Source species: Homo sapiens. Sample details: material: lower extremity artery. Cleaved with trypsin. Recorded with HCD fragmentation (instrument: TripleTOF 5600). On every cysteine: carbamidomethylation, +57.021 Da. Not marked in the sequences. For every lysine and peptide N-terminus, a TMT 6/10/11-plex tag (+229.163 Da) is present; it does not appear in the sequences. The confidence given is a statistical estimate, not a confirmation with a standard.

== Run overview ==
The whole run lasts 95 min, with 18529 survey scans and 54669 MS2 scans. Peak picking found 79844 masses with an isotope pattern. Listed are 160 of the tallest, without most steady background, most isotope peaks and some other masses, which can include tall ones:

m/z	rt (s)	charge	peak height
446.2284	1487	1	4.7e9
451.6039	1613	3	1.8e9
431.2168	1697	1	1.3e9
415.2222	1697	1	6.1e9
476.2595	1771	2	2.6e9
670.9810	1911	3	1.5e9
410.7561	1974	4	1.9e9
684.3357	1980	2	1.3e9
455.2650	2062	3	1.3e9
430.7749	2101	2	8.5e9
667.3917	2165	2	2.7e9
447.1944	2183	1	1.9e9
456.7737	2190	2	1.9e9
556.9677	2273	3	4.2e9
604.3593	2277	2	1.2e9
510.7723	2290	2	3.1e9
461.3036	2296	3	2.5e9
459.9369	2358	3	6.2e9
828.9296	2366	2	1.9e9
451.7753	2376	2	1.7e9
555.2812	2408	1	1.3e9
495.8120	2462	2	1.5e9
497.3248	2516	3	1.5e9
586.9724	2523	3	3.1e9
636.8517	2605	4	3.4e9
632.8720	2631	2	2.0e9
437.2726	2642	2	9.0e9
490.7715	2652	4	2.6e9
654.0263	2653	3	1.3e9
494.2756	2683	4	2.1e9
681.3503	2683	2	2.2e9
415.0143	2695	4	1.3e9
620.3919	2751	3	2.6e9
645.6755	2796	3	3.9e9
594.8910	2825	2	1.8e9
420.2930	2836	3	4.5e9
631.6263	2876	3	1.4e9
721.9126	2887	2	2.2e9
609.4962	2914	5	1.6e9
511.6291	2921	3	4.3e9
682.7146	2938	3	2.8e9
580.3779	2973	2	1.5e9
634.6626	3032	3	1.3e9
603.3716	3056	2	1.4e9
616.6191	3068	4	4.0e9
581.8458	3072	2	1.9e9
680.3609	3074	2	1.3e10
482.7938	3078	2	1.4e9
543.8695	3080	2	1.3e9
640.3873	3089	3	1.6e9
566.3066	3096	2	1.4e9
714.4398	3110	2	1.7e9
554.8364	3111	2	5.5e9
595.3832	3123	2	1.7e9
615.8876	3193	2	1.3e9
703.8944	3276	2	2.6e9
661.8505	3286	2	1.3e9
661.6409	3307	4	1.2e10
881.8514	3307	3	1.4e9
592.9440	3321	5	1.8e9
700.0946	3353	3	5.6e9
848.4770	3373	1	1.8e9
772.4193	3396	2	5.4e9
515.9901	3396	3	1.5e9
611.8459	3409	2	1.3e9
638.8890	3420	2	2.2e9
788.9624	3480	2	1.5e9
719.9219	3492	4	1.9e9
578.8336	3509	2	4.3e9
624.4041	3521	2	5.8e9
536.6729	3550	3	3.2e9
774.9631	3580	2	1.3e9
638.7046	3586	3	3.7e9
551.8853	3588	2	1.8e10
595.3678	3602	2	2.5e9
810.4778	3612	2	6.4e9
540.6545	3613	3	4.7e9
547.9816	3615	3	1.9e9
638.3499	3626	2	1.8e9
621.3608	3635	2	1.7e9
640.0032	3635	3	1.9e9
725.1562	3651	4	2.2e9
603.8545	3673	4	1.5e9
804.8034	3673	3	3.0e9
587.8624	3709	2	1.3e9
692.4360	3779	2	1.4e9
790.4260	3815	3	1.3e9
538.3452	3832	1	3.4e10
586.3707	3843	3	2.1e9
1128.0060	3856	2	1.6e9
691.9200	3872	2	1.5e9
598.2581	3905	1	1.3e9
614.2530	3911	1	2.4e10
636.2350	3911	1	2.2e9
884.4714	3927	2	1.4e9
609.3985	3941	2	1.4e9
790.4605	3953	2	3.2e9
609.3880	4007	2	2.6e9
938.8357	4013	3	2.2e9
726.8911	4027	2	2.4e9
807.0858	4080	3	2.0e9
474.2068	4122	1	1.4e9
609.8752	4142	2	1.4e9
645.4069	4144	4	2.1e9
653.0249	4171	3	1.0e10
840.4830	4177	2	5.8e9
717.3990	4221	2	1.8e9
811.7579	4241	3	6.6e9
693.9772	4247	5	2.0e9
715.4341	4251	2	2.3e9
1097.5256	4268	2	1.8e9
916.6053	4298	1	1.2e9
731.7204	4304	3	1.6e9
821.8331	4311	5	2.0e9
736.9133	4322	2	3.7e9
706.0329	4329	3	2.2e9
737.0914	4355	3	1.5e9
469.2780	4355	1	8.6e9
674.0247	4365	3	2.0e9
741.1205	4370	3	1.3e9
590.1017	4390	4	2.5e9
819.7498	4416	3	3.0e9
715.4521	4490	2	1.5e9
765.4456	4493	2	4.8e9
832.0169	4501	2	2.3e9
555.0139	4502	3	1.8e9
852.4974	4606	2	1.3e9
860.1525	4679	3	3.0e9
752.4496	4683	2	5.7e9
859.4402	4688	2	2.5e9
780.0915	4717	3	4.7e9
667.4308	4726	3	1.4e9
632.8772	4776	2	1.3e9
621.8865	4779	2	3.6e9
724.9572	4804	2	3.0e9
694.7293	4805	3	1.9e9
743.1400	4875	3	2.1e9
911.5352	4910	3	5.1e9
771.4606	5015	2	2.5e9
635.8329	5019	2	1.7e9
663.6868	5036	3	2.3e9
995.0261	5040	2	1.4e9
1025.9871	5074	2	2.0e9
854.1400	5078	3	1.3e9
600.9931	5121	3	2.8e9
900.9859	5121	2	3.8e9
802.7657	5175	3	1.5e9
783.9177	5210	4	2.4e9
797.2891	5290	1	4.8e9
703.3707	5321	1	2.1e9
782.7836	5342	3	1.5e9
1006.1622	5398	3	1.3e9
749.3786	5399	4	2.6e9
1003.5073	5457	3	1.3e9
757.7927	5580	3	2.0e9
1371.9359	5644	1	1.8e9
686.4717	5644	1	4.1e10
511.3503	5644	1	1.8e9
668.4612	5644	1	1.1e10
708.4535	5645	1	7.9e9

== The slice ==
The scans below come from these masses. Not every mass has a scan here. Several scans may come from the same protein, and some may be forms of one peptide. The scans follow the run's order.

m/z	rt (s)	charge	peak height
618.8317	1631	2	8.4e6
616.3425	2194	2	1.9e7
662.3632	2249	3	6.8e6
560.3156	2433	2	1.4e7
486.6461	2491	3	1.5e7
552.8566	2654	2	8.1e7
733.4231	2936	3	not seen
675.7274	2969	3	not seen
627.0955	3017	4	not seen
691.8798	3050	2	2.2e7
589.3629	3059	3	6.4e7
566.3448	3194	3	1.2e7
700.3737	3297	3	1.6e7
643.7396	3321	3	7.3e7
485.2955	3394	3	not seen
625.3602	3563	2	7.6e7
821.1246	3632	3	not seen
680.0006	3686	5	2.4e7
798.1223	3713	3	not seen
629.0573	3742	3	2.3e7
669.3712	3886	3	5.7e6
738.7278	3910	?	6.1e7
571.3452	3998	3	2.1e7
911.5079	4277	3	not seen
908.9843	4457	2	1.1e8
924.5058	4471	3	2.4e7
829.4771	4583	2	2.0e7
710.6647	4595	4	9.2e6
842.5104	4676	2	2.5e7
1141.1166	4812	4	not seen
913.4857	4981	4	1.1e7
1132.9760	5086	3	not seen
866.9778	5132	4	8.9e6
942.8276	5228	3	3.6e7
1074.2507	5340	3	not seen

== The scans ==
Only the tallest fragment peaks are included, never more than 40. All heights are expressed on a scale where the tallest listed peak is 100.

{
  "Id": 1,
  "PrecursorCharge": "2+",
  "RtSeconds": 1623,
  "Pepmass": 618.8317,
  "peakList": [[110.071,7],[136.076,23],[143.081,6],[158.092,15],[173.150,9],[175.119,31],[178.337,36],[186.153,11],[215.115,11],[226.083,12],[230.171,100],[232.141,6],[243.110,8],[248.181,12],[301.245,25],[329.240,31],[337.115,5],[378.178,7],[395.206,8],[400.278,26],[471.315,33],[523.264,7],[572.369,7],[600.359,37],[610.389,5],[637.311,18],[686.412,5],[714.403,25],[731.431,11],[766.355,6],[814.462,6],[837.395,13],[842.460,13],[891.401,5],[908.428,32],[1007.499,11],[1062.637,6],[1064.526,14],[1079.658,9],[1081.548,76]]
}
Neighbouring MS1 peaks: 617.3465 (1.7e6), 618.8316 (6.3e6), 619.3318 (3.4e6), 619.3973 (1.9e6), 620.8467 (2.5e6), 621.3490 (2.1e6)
Candidate: VAAENQYGR - high
Protein: Titin (TTN, Q8WZ42)
Annotation: 136.076 immonium Y, 143.081 internal AA, 158.092 y1-NH3, 175.119 y1, 215.115 y2-NH3, 230.171 intact tag, 232.141 y2, 243.110 internal NQ, 301.245 a1, 329.240 b1, 378.178 y3-NH3, 395.206 y3, 400.278 b2, 471.315 b3, 523.264 y4, 600.359 b4, 637.311 y5, 686.412 a5, 714.403 b5, 766.355 y6, 814.462 a6, 837.395 y7, 842.460 b6, 891.401 y8-NH3, 908.428 y8

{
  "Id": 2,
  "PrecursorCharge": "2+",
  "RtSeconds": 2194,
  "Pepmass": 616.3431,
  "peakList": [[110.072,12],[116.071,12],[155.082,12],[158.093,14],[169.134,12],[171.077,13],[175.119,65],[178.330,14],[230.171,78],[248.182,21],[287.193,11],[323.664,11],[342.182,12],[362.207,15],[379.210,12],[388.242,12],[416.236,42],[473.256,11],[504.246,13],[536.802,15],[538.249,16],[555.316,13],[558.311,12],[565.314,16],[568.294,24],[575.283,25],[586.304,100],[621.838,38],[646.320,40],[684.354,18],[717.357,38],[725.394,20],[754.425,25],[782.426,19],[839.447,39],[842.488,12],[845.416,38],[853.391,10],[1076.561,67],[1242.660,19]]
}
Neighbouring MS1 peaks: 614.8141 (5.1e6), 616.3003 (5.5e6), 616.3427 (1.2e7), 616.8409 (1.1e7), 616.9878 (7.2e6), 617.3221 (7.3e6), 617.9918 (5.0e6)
Candidate: CNAAAQLVR - high
Protein: Titin (TTN, Q8WZ42)
Annotation: 158.093 y1-NH3, 175.119 y1, 230.171 intact tag, 362.207 a1, 504.246 b2, 575.283 b3, 646.320 b4, 717.357 b5, 842.488 y8, 845.416 b6

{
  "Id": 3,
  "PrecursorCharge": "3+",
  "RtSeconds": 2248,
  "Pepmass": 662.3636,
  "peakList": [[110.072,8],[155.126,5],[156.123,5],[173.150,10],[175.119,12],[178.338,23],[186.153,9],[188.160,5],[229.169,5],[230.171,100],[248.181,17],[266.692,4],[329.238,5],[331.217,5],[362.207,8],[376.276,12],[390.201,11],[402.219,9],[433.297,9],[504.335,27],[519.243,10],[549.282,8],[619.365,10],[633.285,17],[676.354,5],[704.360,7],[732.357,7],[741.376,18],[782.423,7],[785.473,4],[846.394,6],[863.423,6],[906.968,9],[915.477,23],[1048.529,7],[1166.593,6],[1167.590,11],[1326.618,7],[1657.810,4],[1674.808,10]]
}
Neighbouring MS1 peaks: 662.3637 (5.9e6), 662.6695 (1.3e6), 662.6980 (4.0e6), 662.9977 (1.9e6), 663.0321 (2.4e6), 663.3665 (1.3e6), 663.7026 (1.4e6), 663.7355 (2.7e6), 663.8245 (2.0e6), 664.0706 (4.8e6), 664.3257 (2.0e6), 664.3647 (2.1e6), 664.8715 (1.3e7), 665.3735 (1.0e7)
Candidate: CENVNKYDAGK - high
Protein: Titin (TTN, Q8WZ42)
Annotation: 230.171 intact tag, 362.207 a1, 376.276 y1, 390.201 b1, 433.297 y2, 504.335 y3, 519.243 b2, 619.365 y4, 633.285 b3, 704.360 a4, 732.357 b4, 741.376 b8++, 782.423 y5, 846.394 b5

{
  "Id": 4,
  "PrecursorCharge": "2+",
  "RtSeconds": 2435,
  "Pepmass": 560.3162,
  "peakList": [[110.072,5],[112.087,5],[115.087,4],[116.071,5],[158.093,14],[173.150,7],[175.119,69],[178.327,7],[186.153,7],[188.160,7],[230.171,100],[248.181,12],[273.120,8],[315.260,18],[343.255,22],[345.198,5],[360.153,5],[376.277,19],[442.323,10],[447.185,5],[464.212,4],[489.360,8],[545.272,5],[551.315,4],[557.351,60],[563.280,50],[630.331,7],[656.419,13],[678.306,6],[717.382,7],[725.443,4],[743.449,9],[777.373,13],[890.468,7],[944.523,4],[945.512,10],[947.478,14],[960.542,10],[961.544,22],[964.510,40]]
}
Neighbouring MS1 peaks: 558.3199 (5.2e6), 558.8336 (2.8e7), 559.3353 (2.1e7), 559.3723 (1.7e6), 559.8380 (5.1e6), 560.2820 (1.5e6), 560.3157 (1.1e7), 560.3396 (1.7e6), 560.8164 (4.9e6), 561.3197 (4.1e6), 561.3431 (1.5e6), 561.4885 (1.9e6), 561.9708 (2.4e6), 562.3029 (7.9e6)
Candidate: IVDVSSDR - high
Protein: Titin (TTN, Q8WZ42)
Annotation: 112.087 immonium R-NH3, 158.093 y1-NH3, 175.119 y1, 230.171 intact tag, 273.120 y2-NH3, 315.260 a1, 343.255 b1, 360.153 y3-NH3, 442.323 b2, 447.185 y4-NH3, 464.212 y4, 545.272 y5-H2O, 551.315 precursor-H2O++, 557.351 b3, 563.280 y5, 656.419 b4, 678.306 y6, 725.443 b5-H2O, 743.449 b5, 777.373 y7, 945.512 b7

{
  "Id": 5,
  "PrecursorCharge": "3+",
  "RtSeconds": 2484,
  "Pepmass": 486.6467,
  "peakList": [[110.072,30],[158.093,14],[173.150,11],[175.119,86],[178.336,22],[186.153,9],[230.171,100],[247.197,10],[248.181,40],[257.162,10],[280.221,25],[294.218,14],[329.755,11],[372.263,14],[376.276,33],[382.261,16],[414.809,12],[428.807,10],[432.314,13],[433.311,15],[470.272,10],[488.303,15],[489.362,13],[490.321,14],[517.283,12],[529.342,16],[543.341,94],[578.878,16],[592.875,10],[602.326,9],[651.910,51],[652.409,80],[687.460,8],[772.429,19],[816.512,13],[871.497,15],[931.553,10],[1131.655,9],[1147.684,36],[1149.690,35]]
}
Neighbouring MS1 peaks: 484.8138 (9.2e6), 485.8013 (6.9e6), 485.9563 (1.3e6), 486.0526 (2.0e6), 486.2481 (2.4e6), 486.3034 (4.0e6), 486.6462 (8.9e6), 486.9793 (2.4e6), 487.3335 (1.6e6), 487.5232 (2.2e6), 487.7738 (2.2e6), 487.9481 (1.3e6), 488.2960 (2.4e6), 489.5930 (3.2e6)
Candidate: KVGIDNVVR - high
Protein: Titin (TTN, Q8WZ42)
Annotation: 158.093 y1-NH3, 175.119 y1, 230.171 intact tag, 257.162 y2-NH3, 294.218 b1++, 372.263 b3++, 428.807 b4++, 470.272 y4-NH3, 543.341 b6++, 592.875 b7++, 602.326 y5, 772.429 y7, 871.497 y8

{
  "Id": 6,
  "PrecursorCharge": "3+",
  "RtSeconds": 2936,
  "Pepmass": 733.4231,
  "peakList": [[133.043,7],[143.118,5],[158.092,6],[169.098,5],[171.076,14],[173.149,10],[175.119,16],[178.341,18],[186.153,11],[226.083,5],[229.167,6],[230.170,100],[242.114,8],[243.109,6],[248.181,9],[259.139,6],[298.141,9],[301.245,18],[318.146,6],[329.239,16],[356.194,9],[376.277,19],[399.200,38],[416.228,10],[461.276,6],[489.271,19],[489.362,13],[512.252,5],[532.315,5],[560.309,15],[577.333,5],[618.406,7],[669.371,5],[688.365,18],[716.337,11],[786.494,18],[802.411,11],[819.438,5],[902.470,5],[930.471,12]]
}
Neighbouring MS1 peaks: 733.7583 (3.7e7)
Candidate: VCAQNQVGIGRPAELK - high
Protein: Titin (TTN, Q8WZ42)
Annotation: 133.043 immonium C(cam), 230.170 intact tag, 298.141 internal PAE, 301.245 a1, 329.239 b1, 376.277 y1, 399.200 internal NQVG, 461.276 a2, 489.271 b2, 489.362 y2, 532.315 a3, 560.309 b3, 618.406 y3, 688.365 b4, 786.494 y5, 802.411 b5, 902.470 a6, 930.471 b6

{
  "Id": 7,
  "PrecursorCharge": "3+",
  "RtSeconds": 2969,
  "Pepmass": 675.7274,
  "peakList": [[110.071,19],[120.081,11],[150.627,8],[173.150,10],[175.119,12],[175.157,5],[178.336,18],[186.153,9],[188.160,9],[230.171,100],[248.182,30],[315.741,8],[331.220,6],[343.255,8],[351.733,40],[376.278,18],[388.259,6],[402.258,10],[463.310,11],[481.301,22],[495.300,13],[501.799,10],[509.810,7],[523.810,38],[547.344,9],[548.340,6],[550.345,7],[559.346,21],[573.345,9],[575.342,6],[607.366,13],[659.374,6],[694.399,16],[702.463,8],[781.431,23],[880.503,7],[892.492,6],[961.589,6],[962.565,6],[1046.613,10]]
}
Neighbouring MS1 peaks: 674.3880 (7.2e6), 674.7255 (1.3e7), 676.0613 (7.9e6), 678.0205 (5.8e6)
Candidate: KDTWGVVSSGSSK - high
Protein: Titin (TTN, Q8WZ42)
Annotation: 230.171 intact tag, 351.733 b2++, 376.278 y1, 402.258 b3++, 463.310 y2, 495.300 b4++, 523.810 b5++, 550.345 y3, 573.345 b6++, 607.366 y4, 694.399 y5, 702.463 b2, 781.431 y6, 880.503 y7, 1046.613 b5

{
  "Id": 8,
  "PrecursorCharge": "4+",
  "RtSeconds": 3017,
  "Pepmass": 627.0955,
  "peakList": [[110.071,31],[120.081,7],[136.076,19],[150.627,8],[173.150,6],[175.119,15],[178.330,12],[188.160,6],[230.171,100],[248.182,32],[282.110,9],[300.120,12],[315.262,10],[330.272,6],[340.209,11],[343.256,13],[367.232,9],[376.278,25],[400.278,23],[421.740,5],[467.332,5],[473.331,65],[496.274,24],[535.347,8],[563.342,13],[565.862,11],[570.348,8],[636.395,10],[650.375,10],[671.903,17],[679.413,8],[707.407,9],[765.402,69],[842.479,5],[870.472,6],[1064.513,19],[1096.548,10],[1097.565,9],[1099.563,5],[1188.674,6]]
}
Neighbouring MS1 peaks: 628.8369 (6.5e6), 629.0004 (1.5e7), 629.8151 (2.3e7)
Candidate: IGYSDPSDVPDKHYPK - high
Protein: Titin (TTN, Q8WZ42)
Annotation: 110.071 immonium H, 136.076 immonium Y, 230.171 intact tag, 282.110 internal SDP-H2O, 300.120 internal SDP, 315.262 a1, 343.256 b1, 376.278 y1, 400.278 b2, 473.331 y2, 535.347 a3, 563.342 b3, 565.862 y5++, 570.348 internal PDK, 636.395 y3, 650.375 b4, 671.903 y7++, 707.407 internal PDKH, 765.402 b5, 870.472 internal PDKHY, 1064.513 b8

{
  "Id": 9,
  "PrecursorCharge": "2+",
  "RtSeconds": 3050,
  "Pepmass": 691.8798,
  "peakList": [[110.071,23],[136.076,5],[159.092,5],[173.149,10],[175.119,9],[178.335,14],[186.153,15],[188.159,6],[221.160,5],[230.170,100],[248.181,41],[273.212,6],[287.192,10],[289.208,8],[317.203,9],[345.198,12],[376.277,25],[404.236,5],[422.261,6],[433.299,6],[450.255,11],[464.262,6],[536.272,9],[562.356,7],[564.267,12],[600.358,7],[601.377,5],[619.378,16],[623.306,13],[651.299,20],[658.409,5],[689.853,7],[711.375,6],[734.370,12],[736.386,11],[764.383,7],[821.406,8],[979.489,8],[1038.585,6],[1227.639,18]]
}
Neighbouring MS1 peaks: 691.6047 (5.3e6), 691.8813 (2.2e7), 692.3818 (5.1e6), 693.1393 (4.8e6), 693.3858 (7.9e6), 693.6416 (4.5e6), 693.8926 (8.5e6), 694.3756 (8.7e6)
Candidate: SSCSIGWK - high
Protein: Titin (TTN, Q8WZ42)
Annotation: 159.092 immonium W, 230.170 intact tag, 289.208 a1, 317.203 b1, 376.277 y1, 404.236 b2, 536.272 a3, 562.356 y2, 564.267 b3, 619.378 y3, 623.306 a4, 651.299 b4, 736.386 a5, 764.383 b5, 821.406 b6

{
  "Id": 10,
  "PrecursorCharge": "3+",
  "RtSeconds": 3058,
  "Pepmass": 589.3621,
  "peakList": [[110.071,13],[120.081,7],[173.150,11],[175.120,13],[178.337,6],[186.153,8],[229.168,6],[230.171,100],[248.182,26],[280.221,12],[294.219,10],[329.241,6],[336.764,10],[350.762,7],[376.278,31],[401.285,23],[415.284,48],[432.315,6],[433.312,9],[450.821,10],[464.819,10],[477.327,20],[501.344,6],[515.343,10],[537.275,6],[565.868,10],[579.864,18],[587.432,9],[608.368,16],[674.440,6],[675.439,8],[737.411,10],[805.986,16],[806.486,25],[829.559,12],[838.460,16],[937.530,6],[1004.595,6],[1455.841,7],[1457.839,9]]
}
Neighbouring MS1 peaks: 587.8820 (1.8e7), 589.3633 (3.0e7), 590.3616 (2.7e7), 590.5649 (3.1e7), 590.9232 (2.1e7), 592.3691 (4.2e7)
Candidate: KLEVTEMTK - high
Protein: Titin (TTN, Q8WZ42)
Annotation: 230.171 intact tag, 294.219 b1++, 350.762 b2++, 376.278 y1, 415.284 b3++, 464.819 b4++, 477.327 y2, 515.343 b5++, 579.864 b6++, 587.432 b1, 608.368 y3, 737.411 y4, 829.559 b3, 838.460 y5, 937.530 y6

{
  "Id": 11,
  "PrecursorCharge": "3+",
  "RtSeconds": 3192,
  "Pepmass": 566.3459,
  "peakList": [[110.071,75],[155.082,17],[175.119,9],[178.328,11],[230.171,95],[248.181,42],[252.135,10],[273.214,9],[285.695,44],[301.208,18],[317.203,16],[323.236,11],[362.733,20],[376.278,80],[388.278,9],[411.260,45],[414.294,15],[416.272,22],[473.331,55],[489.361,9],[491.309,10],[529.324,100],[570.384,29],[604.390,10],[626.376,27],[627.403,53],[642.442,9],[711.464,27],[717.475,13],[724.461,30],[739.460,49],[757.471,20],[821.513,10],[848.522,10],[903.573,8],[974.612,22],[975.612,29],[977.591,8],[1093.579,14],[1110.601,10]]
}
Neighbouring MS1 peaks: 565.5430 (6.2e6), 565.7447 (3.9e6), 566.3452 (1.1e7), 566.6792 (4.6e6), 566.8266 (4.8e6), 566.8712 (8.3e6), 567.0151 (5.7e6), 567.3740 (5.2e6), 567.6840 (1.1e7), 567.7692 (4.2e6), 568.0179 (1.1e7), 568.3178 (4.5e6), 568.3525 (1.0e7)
Candidate: ALDPLHPPGPPK - high
Protein: Titin (TTN, Q8WZ42)
Annotation: 110.071 immonium H, 155.082 internal PG, 230.171 intact tag, 252.135 internal PPG, 273.214 a1, 285.695 y3++, 301.208 b1, 362.733 y5++, 376.278 y1, 411.260 y6++, 414.294 b2, 473.331 y2, 529.324 b3, 570.384 y3, 626.376 b4, 627.403 y4, 711.464 a5, 724.461 y5, 739.460 b5, 821.513 y6

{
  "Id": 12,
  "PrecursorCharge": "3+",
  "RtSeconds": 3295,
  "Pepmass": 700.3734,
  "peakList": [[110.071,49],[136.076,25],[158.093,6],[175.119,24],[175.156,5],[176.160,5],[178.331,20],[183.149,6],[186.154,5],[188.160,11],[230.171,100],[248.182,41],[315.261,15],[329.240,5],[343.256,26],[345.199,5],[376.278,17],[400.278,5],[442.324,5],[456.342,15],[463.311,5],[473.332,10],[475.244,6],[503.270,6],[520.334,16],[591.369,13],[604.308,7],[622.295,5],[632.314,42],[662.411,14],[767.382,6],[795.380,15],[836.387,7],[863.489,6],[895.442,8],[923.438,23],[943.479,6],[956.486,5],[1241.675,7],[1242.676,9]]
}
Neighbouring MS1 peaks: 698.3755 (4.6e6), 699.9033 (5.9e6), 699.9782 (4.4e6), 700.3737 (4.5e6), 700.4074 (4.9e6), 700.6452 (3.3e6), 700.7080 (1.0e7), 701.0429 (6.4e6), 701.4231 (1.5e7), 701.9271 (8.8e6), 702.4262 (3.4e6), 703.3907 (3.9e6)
Candidate: DTGEYQITVSNAAGSK - high
Protein: Titin (TTN, Q8WZ42)
Annotation: 136.076 immonium Y, 230.171 intact tag, 345.199 b1, 376.278 y1, 463.311 y2, 503.270 b3, 520.334 y3, 591.369 y4, 632.314 b4, 662.411 y5, 767.382 a5, 795.380 b5, 863.489 y7, 895.442 a6, 923.438 b6

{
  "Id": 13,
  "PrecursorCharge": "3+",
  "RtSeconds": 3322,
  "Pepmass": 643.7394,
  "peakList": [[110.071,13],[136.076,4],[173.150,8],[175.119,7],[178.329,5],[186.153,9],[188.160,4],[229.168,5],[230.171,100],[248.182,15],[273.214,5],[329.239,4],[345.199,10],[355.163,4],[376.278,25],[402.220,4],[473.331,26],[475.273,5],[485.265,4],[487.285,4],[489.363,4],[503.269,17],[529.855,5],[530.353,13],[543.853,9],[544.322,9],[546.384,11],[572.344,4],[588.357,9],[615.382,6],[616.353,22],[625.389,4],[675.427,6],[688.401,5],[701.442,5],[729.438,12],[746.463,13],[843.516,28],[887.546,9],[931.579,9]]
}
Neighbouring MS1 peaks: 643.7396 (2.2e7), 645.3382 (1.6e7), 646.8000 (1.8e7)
Candidate: DGTLLKPAEGIK - high
Protein: Titin (TTN, Q8WZ42)
Annotation: 230.171 intact tag, 345.199 b1, 355.163 internal PAEG, 376.278 y1, 402.220 b2, 475.273 a3, 489.363 y2, 503.269 b3, 543.853 b6++, 546.384 y3, 588.357 a4, 616.353 b4, 675.427 y4, 701.442 a5, 729.438 b5, 746.463 y5, 843.516 y6

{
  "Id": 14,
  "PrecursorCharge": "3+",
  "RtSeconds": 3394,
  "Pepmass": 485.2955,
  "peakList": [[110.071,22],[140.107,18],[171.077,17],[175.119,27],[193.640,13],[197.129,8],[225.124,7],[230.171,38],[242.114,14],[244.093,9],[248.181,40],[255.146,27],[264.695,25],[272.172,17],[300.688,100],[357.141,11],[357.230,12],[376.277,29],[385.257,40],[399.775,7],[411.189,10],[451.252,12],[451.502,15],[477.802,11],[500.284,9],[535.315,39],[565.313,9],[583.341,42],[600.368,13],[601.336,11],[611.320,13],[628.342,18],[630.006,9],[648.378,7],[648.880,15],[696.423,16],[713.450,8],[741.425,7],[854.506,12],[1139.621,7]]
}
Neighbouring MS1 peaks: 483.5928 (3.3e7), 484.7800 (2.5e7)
Candidate: RVDLIQDLPR - high
Protein: Titin (TTN, Q8WZ42)
Annotation: 175.119 y1, 193.640 b1++, 230.171 intact tag, 244.093 internal QD, 255.146 y2-NH3, 272.172 y2, 300.688 b3++, 357.230 b4++, 385.257 y3, 477.802 b6++, 500.284 y4, 535.315 b7++, 583.341 b3-NH3, 600.368 b3, 611.320 y5-NH3, 628.342 y5, 696.423 b4-NH3, 713.450 b4, 741.425 y6, 854.506 y7

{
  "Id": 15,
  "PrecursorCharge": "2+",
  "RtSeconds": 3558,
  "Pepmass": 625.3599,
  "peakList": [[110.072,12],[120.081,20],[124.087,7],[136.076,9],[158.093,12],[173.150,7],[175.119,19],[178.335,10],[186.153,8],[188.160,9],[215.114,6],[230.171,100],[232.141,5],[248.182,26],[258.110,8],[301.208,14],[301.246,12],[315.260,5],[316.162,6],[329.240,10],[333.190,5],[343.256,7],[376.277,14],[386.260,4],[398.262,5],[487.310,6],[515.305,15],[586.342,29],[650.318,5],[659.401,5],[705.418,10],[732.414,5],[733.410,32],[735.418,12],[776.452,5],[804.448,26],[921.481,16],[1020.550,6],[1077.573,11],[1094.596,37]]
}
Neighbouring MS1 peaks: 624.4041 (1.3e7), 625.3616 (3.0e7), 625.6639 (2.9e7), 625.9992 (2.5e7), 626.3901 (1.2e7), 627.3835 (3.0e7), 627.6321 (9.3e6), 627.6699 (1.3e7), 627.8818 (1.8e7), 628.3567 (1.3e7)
Candidate: VGEAFALTGR - high
Protein: Titin (TTN, Q8WZ42)
Annotation: 120.081 immonium F, 158.093 y1-NH3, 175.119 y1, 215.114 y2-NH3, 230.171 intact tag, 232.141 y2, 258.110 internal GEA, 301.246 a1, 316.162 y3-NH3, 329.240 b1, 333.190 y3, 386.260 b2, 487.310 a3, 515.305 b3, 586.342 b4, 705.418 a5, 733.410 b5, 735.418 y7, 776.452 a6, 804.448 b6, 921.481 y9

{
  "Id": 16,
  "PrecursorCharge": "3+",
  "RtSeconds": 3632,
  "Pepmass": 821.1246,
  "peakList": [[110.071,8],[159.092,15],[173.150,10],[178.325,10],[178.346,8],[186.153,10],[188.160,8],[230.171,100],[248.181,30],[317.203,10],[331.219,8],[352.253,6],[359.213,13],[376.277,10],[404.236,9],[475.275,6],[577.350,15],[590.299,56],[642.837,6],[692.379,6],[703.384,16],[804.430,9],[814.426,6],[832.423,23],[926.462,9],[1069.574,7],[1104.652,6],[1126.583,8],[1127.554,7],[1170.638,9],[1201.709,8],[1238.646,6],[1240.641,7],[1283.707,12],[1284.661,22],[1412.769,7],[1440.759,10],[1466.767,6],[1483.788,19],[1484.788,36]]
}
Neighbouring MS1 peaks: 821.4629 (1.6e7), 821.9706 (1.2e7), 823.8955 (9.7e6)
Candidate: SSADLEWSPPLKDGGSK - high
Protein: Titin (TTN, Q8WZ42)
Annotation: 159.092 immonium W, 230.171 intact tag, 317.203 b1, 376.277 y1, 404.236 b2, 475.275 b3, 577.350 y4, 590.299 b4, 692.379 y5, 703.384 b5, 804.430 a6, 832.423 b6

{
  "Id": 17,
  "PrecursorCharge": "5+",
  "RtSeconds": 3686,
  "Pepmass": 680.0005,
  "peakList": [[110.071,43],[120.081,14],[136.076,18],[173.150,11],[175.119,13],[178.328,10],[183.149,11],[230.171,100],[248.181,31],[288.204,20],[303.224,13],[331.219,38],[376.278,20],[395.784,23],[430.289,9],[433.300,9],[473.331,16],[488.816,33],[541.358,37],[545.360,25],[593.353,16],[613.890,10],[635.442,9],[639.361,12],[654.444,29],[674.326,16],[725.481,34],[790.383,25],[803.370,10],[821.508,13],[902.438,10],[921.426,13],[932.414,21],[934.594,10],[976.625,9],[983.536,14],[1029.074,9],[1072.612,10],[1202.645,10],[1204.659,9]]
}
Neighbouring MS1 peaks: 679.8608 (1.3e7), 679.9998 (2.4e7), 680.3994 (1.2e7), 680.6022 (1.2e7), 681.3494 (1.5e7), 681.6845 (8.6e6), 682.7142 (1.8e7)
Candidate: TPILAINPIDRPGEPENLHIADKGK - fairly high
Protein: Titin (TTN, Q8WZ42)
Annotation: 110.071 immonium H, 230.171 intact tag, 303.224 a1, 331.219 b1, 376.278 y1, 395.784 y3++, 433.300 y2, 488.816 y5++, 541.358 b3, 545.360 y6++, 613.890 y7++, 654.444 b4, 725.481 b5, 934.594 b7-H2O, 976.625 y5, 1029.074 b17++

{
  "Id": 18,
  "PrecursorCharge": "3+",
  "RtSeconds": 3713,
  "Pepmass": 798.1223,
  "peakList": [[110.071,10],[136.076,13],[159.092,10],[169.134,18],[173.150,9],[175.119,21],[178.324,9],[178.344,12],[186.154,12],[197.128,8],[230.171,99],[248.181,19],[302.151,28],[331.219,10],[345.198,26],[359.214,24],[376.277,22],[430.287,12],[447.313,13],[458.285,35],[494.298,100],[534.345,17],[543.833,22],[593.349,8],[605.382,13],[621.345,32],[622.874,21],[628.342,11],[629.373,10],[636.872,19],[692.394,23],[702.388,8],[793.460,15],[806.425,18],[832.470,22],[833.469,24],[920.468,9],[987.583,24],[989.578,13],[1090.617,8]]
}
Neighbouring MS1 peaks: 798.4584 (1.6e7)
Candidate: EVGKDVWMPVTSASAK - high
Protein: Titin (TTN, Q8WZ42)
Annotation: 159.092 immonium W, 169.134 internal PV-CO, 197.128 internal PV, 230.171 intact tag, 331.219 a1, 359.214 b1, 376.277 y1, 430.287 a2, 447.313 y2, 458.285 b2, 494.298 b5++, 534.345 y3, 543.833 b6++, 605.382 y4, 636.872 b7++, 702.388 b8++, 793.460 y6, 987.583 b5, 989.578 y8

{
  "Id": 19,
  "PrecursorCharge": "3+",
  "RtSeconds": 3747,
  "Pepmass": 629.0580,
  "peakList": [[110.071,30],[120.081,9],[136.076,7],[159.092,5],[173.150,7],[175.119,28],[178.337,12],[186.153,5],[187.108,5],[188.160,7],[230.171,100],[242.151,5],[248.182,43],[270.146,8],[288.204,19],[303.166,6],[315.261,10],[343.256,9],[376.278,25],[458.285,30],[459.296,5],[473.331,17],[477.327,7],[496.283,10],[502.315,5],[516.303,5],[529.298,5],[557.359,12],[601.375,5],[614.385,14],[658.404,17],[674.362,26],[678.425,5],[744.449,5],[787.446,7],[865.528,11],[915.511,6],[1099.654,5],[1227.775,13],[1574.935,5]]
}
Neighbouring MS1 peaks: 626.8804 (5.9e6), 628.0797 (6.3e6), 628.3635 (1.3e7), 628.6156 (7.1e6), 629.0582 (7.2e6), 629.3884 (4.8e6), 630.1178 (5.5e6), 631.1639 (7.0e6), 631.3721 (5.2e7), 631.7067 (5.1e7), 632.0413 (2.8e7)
Candidate: IDVTPVGSKLEIR - high
Protein: Titin (TTN, Q8WZ42)
Annotation: 175.119 y1, 230.171 intact tag, 288.204 y2, 315.261 a1, 343.256 b1, 458.285 b2, 557.359 b3, 614.385 y9++, 658.404 b4, 678.425 b9++, 1227.775 y9

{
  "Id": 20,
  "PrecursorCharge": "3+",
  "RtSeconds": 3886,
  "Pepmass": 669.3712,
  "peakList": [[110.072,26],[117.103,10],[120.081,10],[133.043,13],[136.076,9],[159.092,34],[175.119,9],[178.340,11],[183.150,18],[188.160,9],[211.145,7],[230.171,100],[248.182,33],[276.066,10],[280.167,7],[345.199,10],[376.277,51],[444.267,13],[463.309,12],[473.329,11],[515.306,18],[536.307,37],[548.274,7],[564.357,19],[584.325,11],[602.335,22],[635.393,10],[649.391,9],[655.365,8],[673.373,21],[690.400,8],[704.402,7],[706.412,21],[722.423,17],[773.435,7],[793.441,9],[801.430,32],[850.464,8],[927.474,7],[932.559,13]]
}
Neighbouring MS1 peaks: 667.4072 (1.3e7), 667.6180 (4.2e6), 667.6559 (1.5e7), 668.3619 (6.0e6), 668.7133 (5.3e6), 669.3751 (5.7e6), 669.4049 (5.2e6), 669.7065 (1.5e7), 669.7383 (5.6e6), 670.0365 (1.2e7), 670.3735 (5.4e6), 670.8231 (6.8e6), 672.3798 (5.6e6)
Candidate: DVASAQWSPLSATSK - high
Protein: Titin (TTN, Q8WZ42)
Annotation: 159.092 immonium W, 183.150 internal PL-CO, 211.145 internal PL, 230.171 intact tag, 345.199 b1, 376.277 y1, 444.267 b2, 463.309 y2, 515.306 b3, 564.357 y3, 584.325 b4-H2O, 602.335 b4, 635.393 y4, 655.365 b5-H2O, 673.373 b5, 722.423 y5, 773.435 a6, 801.430 b6, 932.559 y7

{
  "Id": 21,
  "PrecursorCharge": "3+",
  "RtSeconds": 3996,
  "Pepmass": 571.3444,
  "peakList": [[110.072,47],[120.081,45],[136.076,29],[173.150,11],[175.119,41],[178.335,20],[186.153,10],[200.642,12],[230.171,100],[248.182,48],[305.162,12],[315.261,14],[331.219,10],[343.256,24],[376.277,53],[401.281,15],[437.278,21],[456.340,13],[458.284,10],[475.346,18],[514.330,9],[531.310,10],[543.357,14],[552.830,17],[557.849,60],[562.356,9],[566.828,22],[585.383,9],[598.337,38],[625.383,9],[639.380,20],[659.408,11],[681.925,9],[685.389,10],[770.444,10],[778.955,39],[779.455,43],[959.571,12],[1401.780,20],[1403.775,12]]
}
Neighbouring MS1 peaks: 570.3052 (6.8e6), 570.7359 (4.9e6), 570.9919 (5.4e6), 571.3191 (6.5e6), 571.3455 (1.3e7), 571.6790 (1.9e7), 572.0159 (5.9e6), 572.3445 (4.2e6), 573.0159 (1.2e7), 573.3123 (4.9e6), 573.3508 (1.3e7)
Candidate: LLEGKDYIFR - high
Protein: Titin (TTN, Q8WZ42)
Annotation: 120.081 immonium F, 136.076 immonium Y, 175.119 y1, 230.171 intact tag, 305.162 y2-NH3, 315.261 a1, 343.256 b1, 456.340 b2, 557.849 b6++, 585.383 b3, 598.337 y4, 639.380 b7++, 685.389 y9++

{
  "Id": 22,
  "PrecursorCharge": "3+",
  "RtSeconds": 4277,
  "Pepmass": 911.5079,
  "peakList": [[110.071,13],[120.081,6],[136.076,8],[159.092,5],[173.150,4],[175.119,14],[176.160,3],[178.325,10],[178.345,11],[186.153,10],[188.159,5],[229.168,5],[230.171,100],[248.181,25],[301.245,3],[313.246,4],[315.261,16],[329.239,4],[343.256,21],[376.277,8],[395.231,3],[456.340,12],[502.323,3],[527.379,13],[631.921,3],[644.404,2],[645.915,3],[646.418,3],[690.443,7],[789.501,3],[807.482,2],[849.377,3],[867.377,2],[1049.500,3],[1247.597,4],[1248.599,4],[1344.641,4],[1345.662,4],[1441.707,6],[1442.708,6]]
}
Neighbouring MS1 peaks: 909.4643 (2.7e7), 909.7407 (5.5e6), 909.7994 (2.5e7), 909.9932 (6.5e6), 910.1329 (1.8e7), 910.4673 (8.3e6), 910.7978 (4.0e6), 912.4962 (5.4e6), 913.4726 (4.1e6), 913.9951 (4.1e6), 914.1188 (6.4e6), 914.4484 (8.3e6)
Candidate: IIAYVSGKPPPTVTWNMNER picked at isotope +1 - high
Protein: Titin (TTN, Q8WZ42)
Annotation: 136.076 immonium Y, 159.092 immonium W, 175.119 y1, 230.171 intact tag, 315.261 a1, 343.256 b1, 395.231 internal PPTV, 456.340 b2, 502.323 internal SGK, 527.379 b3, 645.915 b8++, 646.418 b8++ isotope, 690.443 b4, 789.501 b5, 849.377 y6, 1049.500 y8, 1247.597 y10, 1248.599 y10 isotope, 1344.641 y11, 1441.707 y12, 1442.708 y12 isotope

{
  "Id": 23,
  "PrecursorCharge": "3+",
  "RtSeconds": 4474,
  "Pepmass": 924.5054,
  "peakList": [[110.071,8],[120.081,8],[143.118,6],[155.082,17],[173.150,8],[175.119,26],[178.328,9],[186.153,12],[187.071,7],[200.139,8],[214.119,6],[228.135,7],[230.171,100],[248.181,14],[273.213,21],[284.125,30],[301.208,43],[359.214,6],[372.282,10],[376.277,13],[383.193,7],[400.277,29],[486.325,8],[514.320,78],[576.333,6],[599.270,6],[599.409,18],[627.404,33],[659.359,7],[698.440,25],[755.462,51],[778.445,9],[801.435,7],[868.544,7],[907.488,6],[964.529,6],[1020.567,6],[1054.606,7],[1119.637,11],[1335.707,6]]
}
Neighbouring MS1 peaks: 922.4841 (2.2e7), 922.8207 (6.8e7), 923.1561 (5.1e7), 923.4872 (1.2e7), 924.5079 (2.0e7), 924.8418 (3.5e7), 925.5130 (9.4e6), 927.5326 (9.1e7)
Candidate: AVNIAGIGEPGEVTDVIEMKDR - high
Protein: Titin (TTN, Q8WZ42)
Annotation: 155.082 internal PG, 175.119 y1, 187.071 internal GE, 200.139 internal NI-CO, 214.119 internal VN, 228.135 internal NI, 230.171 intact tag, 273.213 a1, 284.125 internal GEP, 301.208 b1, 372.282 a2, 383.193 internal PGEV, 400.277 b2, 486.325 a3, 514.320 b3, 599.270 internal PGEVTD, 599.409 a4, 627.404 b4, 659.359 y9-H2O++, 698.440 b5, 755.462 b6, 778.445 y4, 868.544 b7, 907.488 y5, 1020.567 y6, 1054.606 b9, 1119.637 y7, 1335.707 y9

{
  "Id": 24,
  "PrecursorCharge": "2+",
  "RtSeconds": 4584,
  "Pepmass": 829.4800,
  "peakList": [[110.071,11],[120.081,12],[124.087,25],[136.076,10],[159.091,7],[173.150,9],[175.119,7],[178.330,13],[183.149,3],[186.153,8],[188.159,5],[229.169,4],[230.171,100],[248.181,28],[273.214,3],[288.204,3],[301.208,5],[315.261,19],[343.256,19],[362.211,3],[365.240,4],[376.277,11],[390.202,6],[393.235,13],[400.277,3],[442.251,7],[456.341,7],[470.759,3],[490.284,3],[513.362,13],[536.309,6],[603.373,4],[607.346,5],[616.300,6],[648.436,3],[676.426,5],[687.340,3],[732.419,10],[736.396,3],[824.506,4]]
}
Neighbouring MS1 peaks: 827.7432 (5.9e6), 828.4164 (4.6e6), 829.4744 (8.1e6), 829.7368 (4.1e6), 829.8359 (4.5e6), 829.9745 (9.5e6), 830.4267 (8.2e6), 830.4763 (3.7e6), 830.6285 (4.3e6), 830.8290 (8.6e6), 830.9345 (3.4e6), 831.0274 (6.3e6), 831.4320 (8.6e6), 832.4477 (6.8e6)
Candidate: IIGYFVEACK - fairly high
Protein: Titin (TTN, Q8WZ42)
Annotation: 120.081 immonium F, 136.076 immonium Y, 230.171 intact tag, 315.261 a1, 343.256 b1, 376.277 y1, 456.341 b2, 513.362 b3, 536.309 y2, 607.346 y3, 648.436 a4, 676.426 b4, 736.396 y4

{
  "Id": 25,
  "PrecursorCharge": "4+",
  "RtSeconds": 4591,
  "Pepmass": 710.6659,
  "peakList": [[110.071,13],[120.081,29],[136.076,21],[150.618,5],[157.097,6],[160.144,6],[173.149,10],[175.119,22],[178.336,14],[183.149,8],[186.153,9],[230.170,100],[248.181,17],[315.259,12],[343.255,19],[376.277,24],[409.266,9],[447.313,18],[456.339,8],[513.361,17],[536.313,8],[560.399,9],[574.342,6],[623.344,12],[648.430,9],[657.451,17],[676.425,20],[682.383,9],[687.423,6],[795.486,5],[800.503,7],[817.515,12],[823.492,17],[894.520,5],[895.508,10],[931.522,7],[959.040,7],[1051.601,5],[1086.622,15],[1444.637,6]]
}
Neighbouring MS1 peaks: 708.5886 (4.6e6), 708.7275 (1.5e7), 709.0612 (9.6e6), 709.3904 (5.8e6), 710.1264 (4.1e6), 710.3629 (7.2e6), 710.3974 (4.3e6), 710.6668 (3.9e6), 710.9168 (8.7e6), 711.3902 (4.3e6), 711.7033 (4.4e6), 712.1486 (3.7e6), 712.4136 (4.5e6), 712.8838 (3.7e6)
Candidate: IIGYFVEACKLPGDKWVR picked at isotope +1 - high
Protein: Titin (TTN, Q8WZ42)
Annotation: 120.081 immonium F, 136.076 immonium Y, 175.119 y1, 230.170 intact tag, 315.259 a1, 343.255 b1, 409.266 y4++, 456.339 b2, 513.361 b3, 648.430 a4, 676.425 b4, 800.503 y4-NH3, 817.515 y4, 823.492 b5, 894.520 y11++, 959.040 y12++, 1051.601 b7, 1086.622 y7

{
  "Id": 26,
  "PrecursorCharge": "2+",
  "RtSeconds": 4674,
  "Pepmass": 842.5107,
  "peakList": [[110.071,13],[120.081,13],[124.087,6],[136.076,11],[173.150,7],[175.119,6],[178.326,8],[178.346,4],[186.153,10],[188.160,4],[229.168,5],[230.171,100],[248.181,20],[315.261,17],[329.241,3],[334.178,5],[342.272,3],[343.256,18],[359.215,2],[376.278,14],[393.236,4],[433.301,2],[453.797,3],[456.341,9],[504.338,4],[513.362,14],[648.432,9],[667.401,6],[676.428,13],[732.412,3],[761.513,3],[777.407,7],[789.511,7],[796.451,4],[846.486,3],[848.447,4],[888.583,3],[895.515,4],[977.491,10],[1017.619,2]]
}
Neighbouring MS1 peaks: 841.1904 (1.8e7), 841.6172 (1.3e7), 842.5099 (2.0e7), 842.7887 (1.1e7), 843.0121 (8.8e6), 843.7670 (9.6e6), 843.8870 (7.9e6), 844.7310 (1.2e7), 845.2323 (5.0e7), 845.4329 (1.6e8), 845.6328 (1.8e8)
Candidate: ILGYIVEYQK - high
Protein: Titin (TTN, Q8WZ42)
Annotation: 136.076 immonium Y, 230.171 intact tag, 315.261 a1, 334.178 internal LGY, 343.256 b1, 376.278 y1, 456.341 b2, 504.338 y2, 513.362 b3, 648.432 a4, 667.401 y3, 676.428 b4, 761.513 a5, 789.511 b5, 796.451 y4, 888.583 b6, 895.515 y5, 1017.619 b7

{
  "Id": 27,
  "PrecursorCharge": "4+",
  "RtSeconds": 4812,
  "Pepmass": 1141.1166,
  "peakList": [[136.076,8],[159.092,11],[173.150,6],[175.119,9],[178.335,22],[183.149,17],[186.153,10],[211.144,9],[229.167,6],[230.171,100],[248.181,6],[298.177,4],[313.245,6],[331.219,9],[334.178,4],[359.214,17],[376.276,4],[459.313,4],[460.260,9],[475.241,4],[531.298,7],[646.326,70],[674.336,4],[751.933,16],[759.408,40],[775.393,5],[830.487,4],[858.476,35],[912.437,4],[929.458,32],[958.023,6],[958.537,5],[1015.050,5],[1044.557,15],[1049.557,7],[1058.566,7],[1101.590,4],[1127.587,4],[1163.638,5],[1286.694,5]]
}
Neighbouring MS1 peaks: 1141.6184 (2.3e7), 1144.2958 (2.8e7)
Candidate: ETADLVWTKPLSDGGSPILGYVVECQKPGTAQWNR picked at isotope +1 - high
Protein: Titin (TTN, Q8WZ42)
Annotation: 136.076 immonium Y, 159.092 immonium W, 175.119 y1, 183.149 internal PL-CO, 211.144 internal PL, 230.171 intact tag, 298.177 internal PLS, 331.219 a1, 334.178 internal LGY, 359.214 b1, 459.313 internal TK, 460.260 b2, 475.241 y3, 531.298 b3, 646.326 b4, 674.336 y5, 751.933 b9++, 759.408 b5, 775.393 internal ECQK, 830.487 a6, 858.476 b6, 912.437 y8-NH3, 929.458 y8, 1015.050 b15++, 1044.557 b7, 1049.557 b16-H2O++, 1058.566 b16++, 1127.587 b8-H2O, 1163.638 b18++

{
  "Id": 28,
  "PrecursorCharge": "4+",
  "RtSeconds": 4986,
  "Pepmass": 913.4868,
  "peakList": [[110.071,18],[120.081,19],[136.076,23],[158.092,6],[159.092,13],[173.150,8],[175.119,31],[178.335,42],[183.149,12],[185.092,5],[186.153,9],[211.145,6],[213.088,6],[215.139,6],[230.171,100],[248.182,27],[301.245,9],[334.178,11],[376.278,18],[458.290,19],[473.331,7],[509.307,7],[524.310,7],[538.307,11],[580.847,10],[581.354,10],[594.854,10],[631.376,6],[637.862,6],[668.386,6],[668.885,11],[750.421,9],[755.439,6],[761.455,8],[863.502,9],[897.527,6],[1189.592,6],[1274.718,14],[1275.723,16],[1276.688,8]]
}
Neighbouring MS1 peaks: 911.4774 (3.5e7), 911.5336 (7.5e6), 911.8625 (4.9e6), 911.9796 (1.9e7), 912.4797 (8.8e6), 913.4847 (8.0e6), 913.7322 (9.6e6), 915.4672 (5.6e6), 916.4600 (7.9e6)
Candidate: VNKDCIFVAWDRPDSDGGSPIIGYLIER - fairly high
Protein: Titin (TTN, Q8WZ42)
Annotation: 120.081 immonium F, 136.076 immonium Y, 158.092 y1-NH3, 159.092 immonium W, 175.119 y1, 230.171 intact tag, 301.245 a1, 334.178 internal IGY, 458.290 b4++, 538.307 b5++, 580.847 y10++, 594.854 b6++, 637.862 y12++, 668.386 b7++, 750.421 y6, 863.502 y7, 1274.718 y12, 1275.723 y12 isotope

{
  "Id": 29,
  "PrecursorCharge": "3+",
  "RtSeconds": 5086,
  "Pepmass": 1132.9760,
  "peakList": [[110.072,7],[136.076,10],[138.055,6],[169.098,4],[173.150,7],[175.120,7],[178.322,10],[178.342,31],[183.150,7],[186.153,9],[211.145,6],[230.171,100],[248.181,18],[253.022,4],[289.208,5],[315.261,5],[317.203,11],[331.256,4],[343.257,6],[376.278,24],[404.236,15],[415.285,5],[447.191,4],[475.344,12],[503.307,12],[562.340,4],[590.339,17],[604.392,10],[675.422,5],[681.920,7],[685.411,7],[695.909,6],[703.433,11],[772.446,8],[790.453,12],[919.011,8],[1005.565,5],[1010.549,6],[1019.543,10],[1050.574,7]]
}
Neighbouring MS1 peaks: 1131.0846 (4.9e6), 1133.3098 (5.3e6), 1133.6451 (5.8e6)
Candidate: SSVSLSWGKPAYDGGSPIIGYLVEVK - fairly high
Protein: Titin (TTN, Q8WZ42)
Annotation: 136.076 immonium Y, 230.171 intact tag, 289.208 a1, 317.203 b1, 376.278 y1, 404.236 b2, 447.191 internal PAYD, 475.344 y2, 503.307 b3, 562.340 a4, 590.339 b4, 604.392 y3, 685.411 b5-H2O, 695.909 b9++, 703.433 b5, 772.446 b6-H2O, 790.453 b6, 919.011 b13++, 1010.549 b16-H2O++, 1019.543 b16++

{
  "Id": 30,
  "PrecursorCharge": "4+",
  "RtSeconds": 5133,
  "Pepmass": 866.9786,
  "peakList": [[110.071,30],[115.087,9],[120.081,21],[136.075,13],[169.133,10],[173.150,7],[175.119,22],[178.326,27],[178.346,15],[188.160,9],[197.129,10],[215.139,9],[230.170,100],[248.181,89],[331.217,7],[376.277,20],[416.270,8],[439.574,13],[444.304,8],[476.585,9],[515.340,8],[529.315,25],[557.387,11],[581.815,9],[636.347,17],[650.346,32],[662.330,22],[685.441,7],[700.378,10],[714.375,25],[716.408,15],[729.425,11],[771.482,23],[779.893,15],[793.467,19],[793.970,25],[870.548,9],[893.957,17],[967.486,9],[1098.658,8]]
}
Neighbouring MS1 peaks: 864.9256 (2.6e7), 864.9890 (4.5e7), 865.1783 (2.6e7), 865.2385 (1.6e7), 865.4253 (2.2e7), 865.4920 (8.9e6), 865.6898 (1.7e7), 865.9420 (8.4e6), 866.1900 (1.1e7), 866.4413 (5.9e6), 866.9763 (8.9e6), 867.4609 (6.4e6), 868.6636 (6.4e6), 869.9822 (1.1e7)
Candidate: TIIVDVLDVPGPVGTPFLAHNLTNESCK - fairly high
Protein: Titin (TTN, Q8WZ42)
Annotation: 110.071 immonium H, 120.081 immonium F, 230.170 intact tag, 331.217 b1, 376.277 y1, 444.304 b2, 557.387 b3, 771.482 b5, 870.548 b6, 967.486 y6, 1098.658 b8

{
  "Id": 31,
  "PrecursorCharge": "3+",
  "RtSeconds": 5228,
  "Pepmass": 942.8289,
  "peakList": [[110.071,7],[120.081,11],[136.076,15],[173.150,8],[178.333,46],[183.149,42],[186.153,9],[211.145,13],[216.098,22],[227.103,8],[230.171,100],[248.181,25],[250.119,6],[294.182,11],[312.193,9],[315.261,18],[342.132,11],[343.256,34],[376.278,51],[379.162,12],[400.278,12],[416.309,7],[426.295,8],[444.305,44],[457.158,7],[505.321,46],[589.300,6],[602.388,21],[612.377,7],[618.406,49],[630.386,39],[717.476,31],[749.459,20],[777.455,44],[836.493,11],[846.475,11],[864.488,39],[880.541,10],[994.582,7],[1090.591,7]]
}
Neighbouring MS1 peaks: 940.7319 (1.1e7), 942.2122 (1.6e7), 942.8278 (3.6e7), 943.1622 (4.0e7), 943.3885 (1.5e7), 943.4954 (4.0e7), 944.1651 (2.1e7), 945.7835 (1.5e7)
Candidate: LTWFSPEDDGGSPITNYVIEK - high
Protein: Titin (TTN, Q8WZ42)
Annotation: 120.081 immonium F, 136.076 immonium Y, 183.149 internal PI-CO, 211.145 internal PI, 216.098 internal TN, 227.103 internal PE, 230.171 intact tag, 294.182 internal PIT-H2O, 312.193 internal PIT, 315.261 a1, 342.132 internal PED, 343.256 b1, 376.278 y1, 379.162 internal TNY, 416.309 a2, 426.295 b2-H2O, 444.305 b2, 457.158 internal PEDD, 505.321 y2, 589.300 internal PITNY, 602.388 a3, 612.377 b3-H2O, 618.406 y3, 630.386 b3, 717.476 y4, 749.459 a4, 777.455 b4, 836.493 a5, 846.475 b5-H2O, 864.488 b5, 880.541 y5, 994.582 y6, 1090.591 b7

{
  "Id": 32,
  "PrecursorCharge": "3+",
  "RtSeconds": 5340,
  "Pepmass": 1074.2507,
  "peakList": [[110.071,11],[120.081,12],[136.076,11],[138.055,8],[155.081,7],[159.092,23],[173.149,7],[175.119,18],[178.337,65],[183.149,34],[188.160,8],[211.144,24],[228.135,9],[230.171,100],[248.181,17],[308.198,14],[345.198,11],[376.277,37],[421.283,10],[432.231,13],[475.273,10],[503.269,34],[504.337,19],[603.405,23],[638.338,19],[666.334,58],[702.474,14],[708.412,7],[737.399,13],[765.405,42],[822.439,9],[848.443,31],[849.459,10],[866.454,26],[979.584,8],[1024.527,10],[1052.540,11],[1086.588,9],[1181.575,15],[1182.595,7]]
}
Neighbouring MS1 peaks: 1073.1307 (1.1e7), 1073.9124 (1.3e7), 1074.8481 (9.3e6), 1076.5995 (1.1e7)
Candidate: DSAYVTWEPPIIDGGSPIINYVVQK picked at isotope +1 - high
Protein: Titin (TTN, Q8WZ42)
Annotation: 136.076 immonium Y, 159.092 immonium W, 183.149 internal PI-CO, 211.144 internal PI, 228.135 internal IN, 230.171 intact tag, 308.198 internal PPI, 345.198 b1, 376.277 y1, 421.283 internal PPII, 432.231 b2, 475.273 a3, 503.269 b3, 504.337 y2, 603.405 y3, 638.338 a4, 666.334 b4, 702.474 y4, 765.405 b5, 848.443 b6-H2O, 866.454 b6, 979.584 y6, 1052.540 b7, 1181.575 b8

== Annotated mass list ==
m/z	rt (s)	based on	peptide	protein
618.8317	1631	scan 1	VAAENQYGR	TTN
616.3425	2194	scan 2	CNAAAQLVR	TTN
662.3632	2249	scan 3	CENVNKYDAGK	TTN
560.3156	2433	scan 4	IVDVSSDR	TTN
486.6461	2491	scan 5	KVGIDNVVR	TTN
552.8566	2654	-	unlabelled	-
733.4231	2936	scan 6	VCAQNQVGIGRPAELK	TTN
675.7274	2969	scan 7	KDTWGVVSSGSSK	TTN
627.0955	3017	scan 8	IGYSDPSDVPDKHYPK	TTN
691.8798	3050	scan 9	SSCSIGWK	TTN
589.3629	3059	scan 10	KLEVTEMTK	TTN
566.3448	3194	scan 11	ALDPLHPPGPPK	TTN
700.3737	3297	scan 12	DTGEYQITVSNAAGSK	TTN
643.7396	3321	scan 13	DGTLLKPAEGIK	TTN
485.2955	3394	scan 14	RVDLIQDLPR	TTN
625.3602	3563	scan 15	VGEAFALTGR	TTN
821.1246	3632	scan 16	SSADLEWSPPLKDGGSK	TTN
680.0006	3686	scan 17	TPILAINPIDRPGEPENLHIADKGK	TTN
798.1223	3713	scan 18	EVGKDVWMPVTSASAK	TTN
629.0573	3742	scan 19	IDVTPVGSKLEIR	TTN
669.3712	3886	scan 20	DVASAQWSPLSATSK	TTN
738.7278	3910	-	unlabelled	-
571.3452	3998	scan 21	LLEGKDYIFR	TTN
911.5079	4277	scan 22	IIAYVSGKPPPTVTWNMNER picked at isotope +1	TTN
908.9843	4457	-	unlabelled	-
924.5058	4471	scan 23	AVNIAGIGEPGEVTDVIEMKDR	TTN
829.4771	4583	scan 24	IIGYFVEACK	TTN
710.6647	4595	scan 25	IIGYFVEACKLPGDKWVR picked at isotope +1	TTN
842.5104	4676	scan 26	ILGYIVEYQK	TTN
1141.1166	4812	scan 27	ETADLVWTKPLSDGGSPILGYVVECQKPGTAQWNR picked at isotope +1	TTN
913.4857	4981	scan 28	VNKDCIFVAWDRPDSDGGSPIIGYLIER	TTN
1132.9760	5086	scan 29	SSVSLSWGKPAYDGGSPIIGYLVEVK	TTN
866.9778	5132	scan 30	TIIVDVLDVPGPVGTPFLAHNLTNESCK	TTN
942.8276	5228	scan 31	LTWFSPEDDGGSPITNYVIEK	TTN
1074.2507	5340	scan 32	DSAYVTWEPPIIDGGSPIINYVVQK picked at isotope +1	TTN

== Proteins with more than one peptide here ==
- Scans 1, 2, 3, 4, 5, 6, 7, 8, 9, 10, 11, 12, 13, 14, 15, 16, 17, 18, 19, 20, 21, 22, 23, 24, 25, 26, 27, 28, 29, 30, 31 and 32: 32 peptides of Titin (TTN, Q8WZ42). These scans cover residues 17362-17378, 17424-17445, 17471-17490, 17534-17582, 17759-17768, 17880-17895, 17903-17912, 18071-18080, 18192-18204, 18277-18291, 18310-18318, 18330-18341, 18504-18519, 18575-18587, 18745-18779, 18881-18890, 19017-19041, 19232-19239, 19478-19486, 19504-19519, 19569-19577, 19731-19739, 20030-20057, 20148-20165, 20259-20270, 20530-20555, 20597-20612, 20680-20690, 20728-20752 and 20825-20832 of its 34350 residues.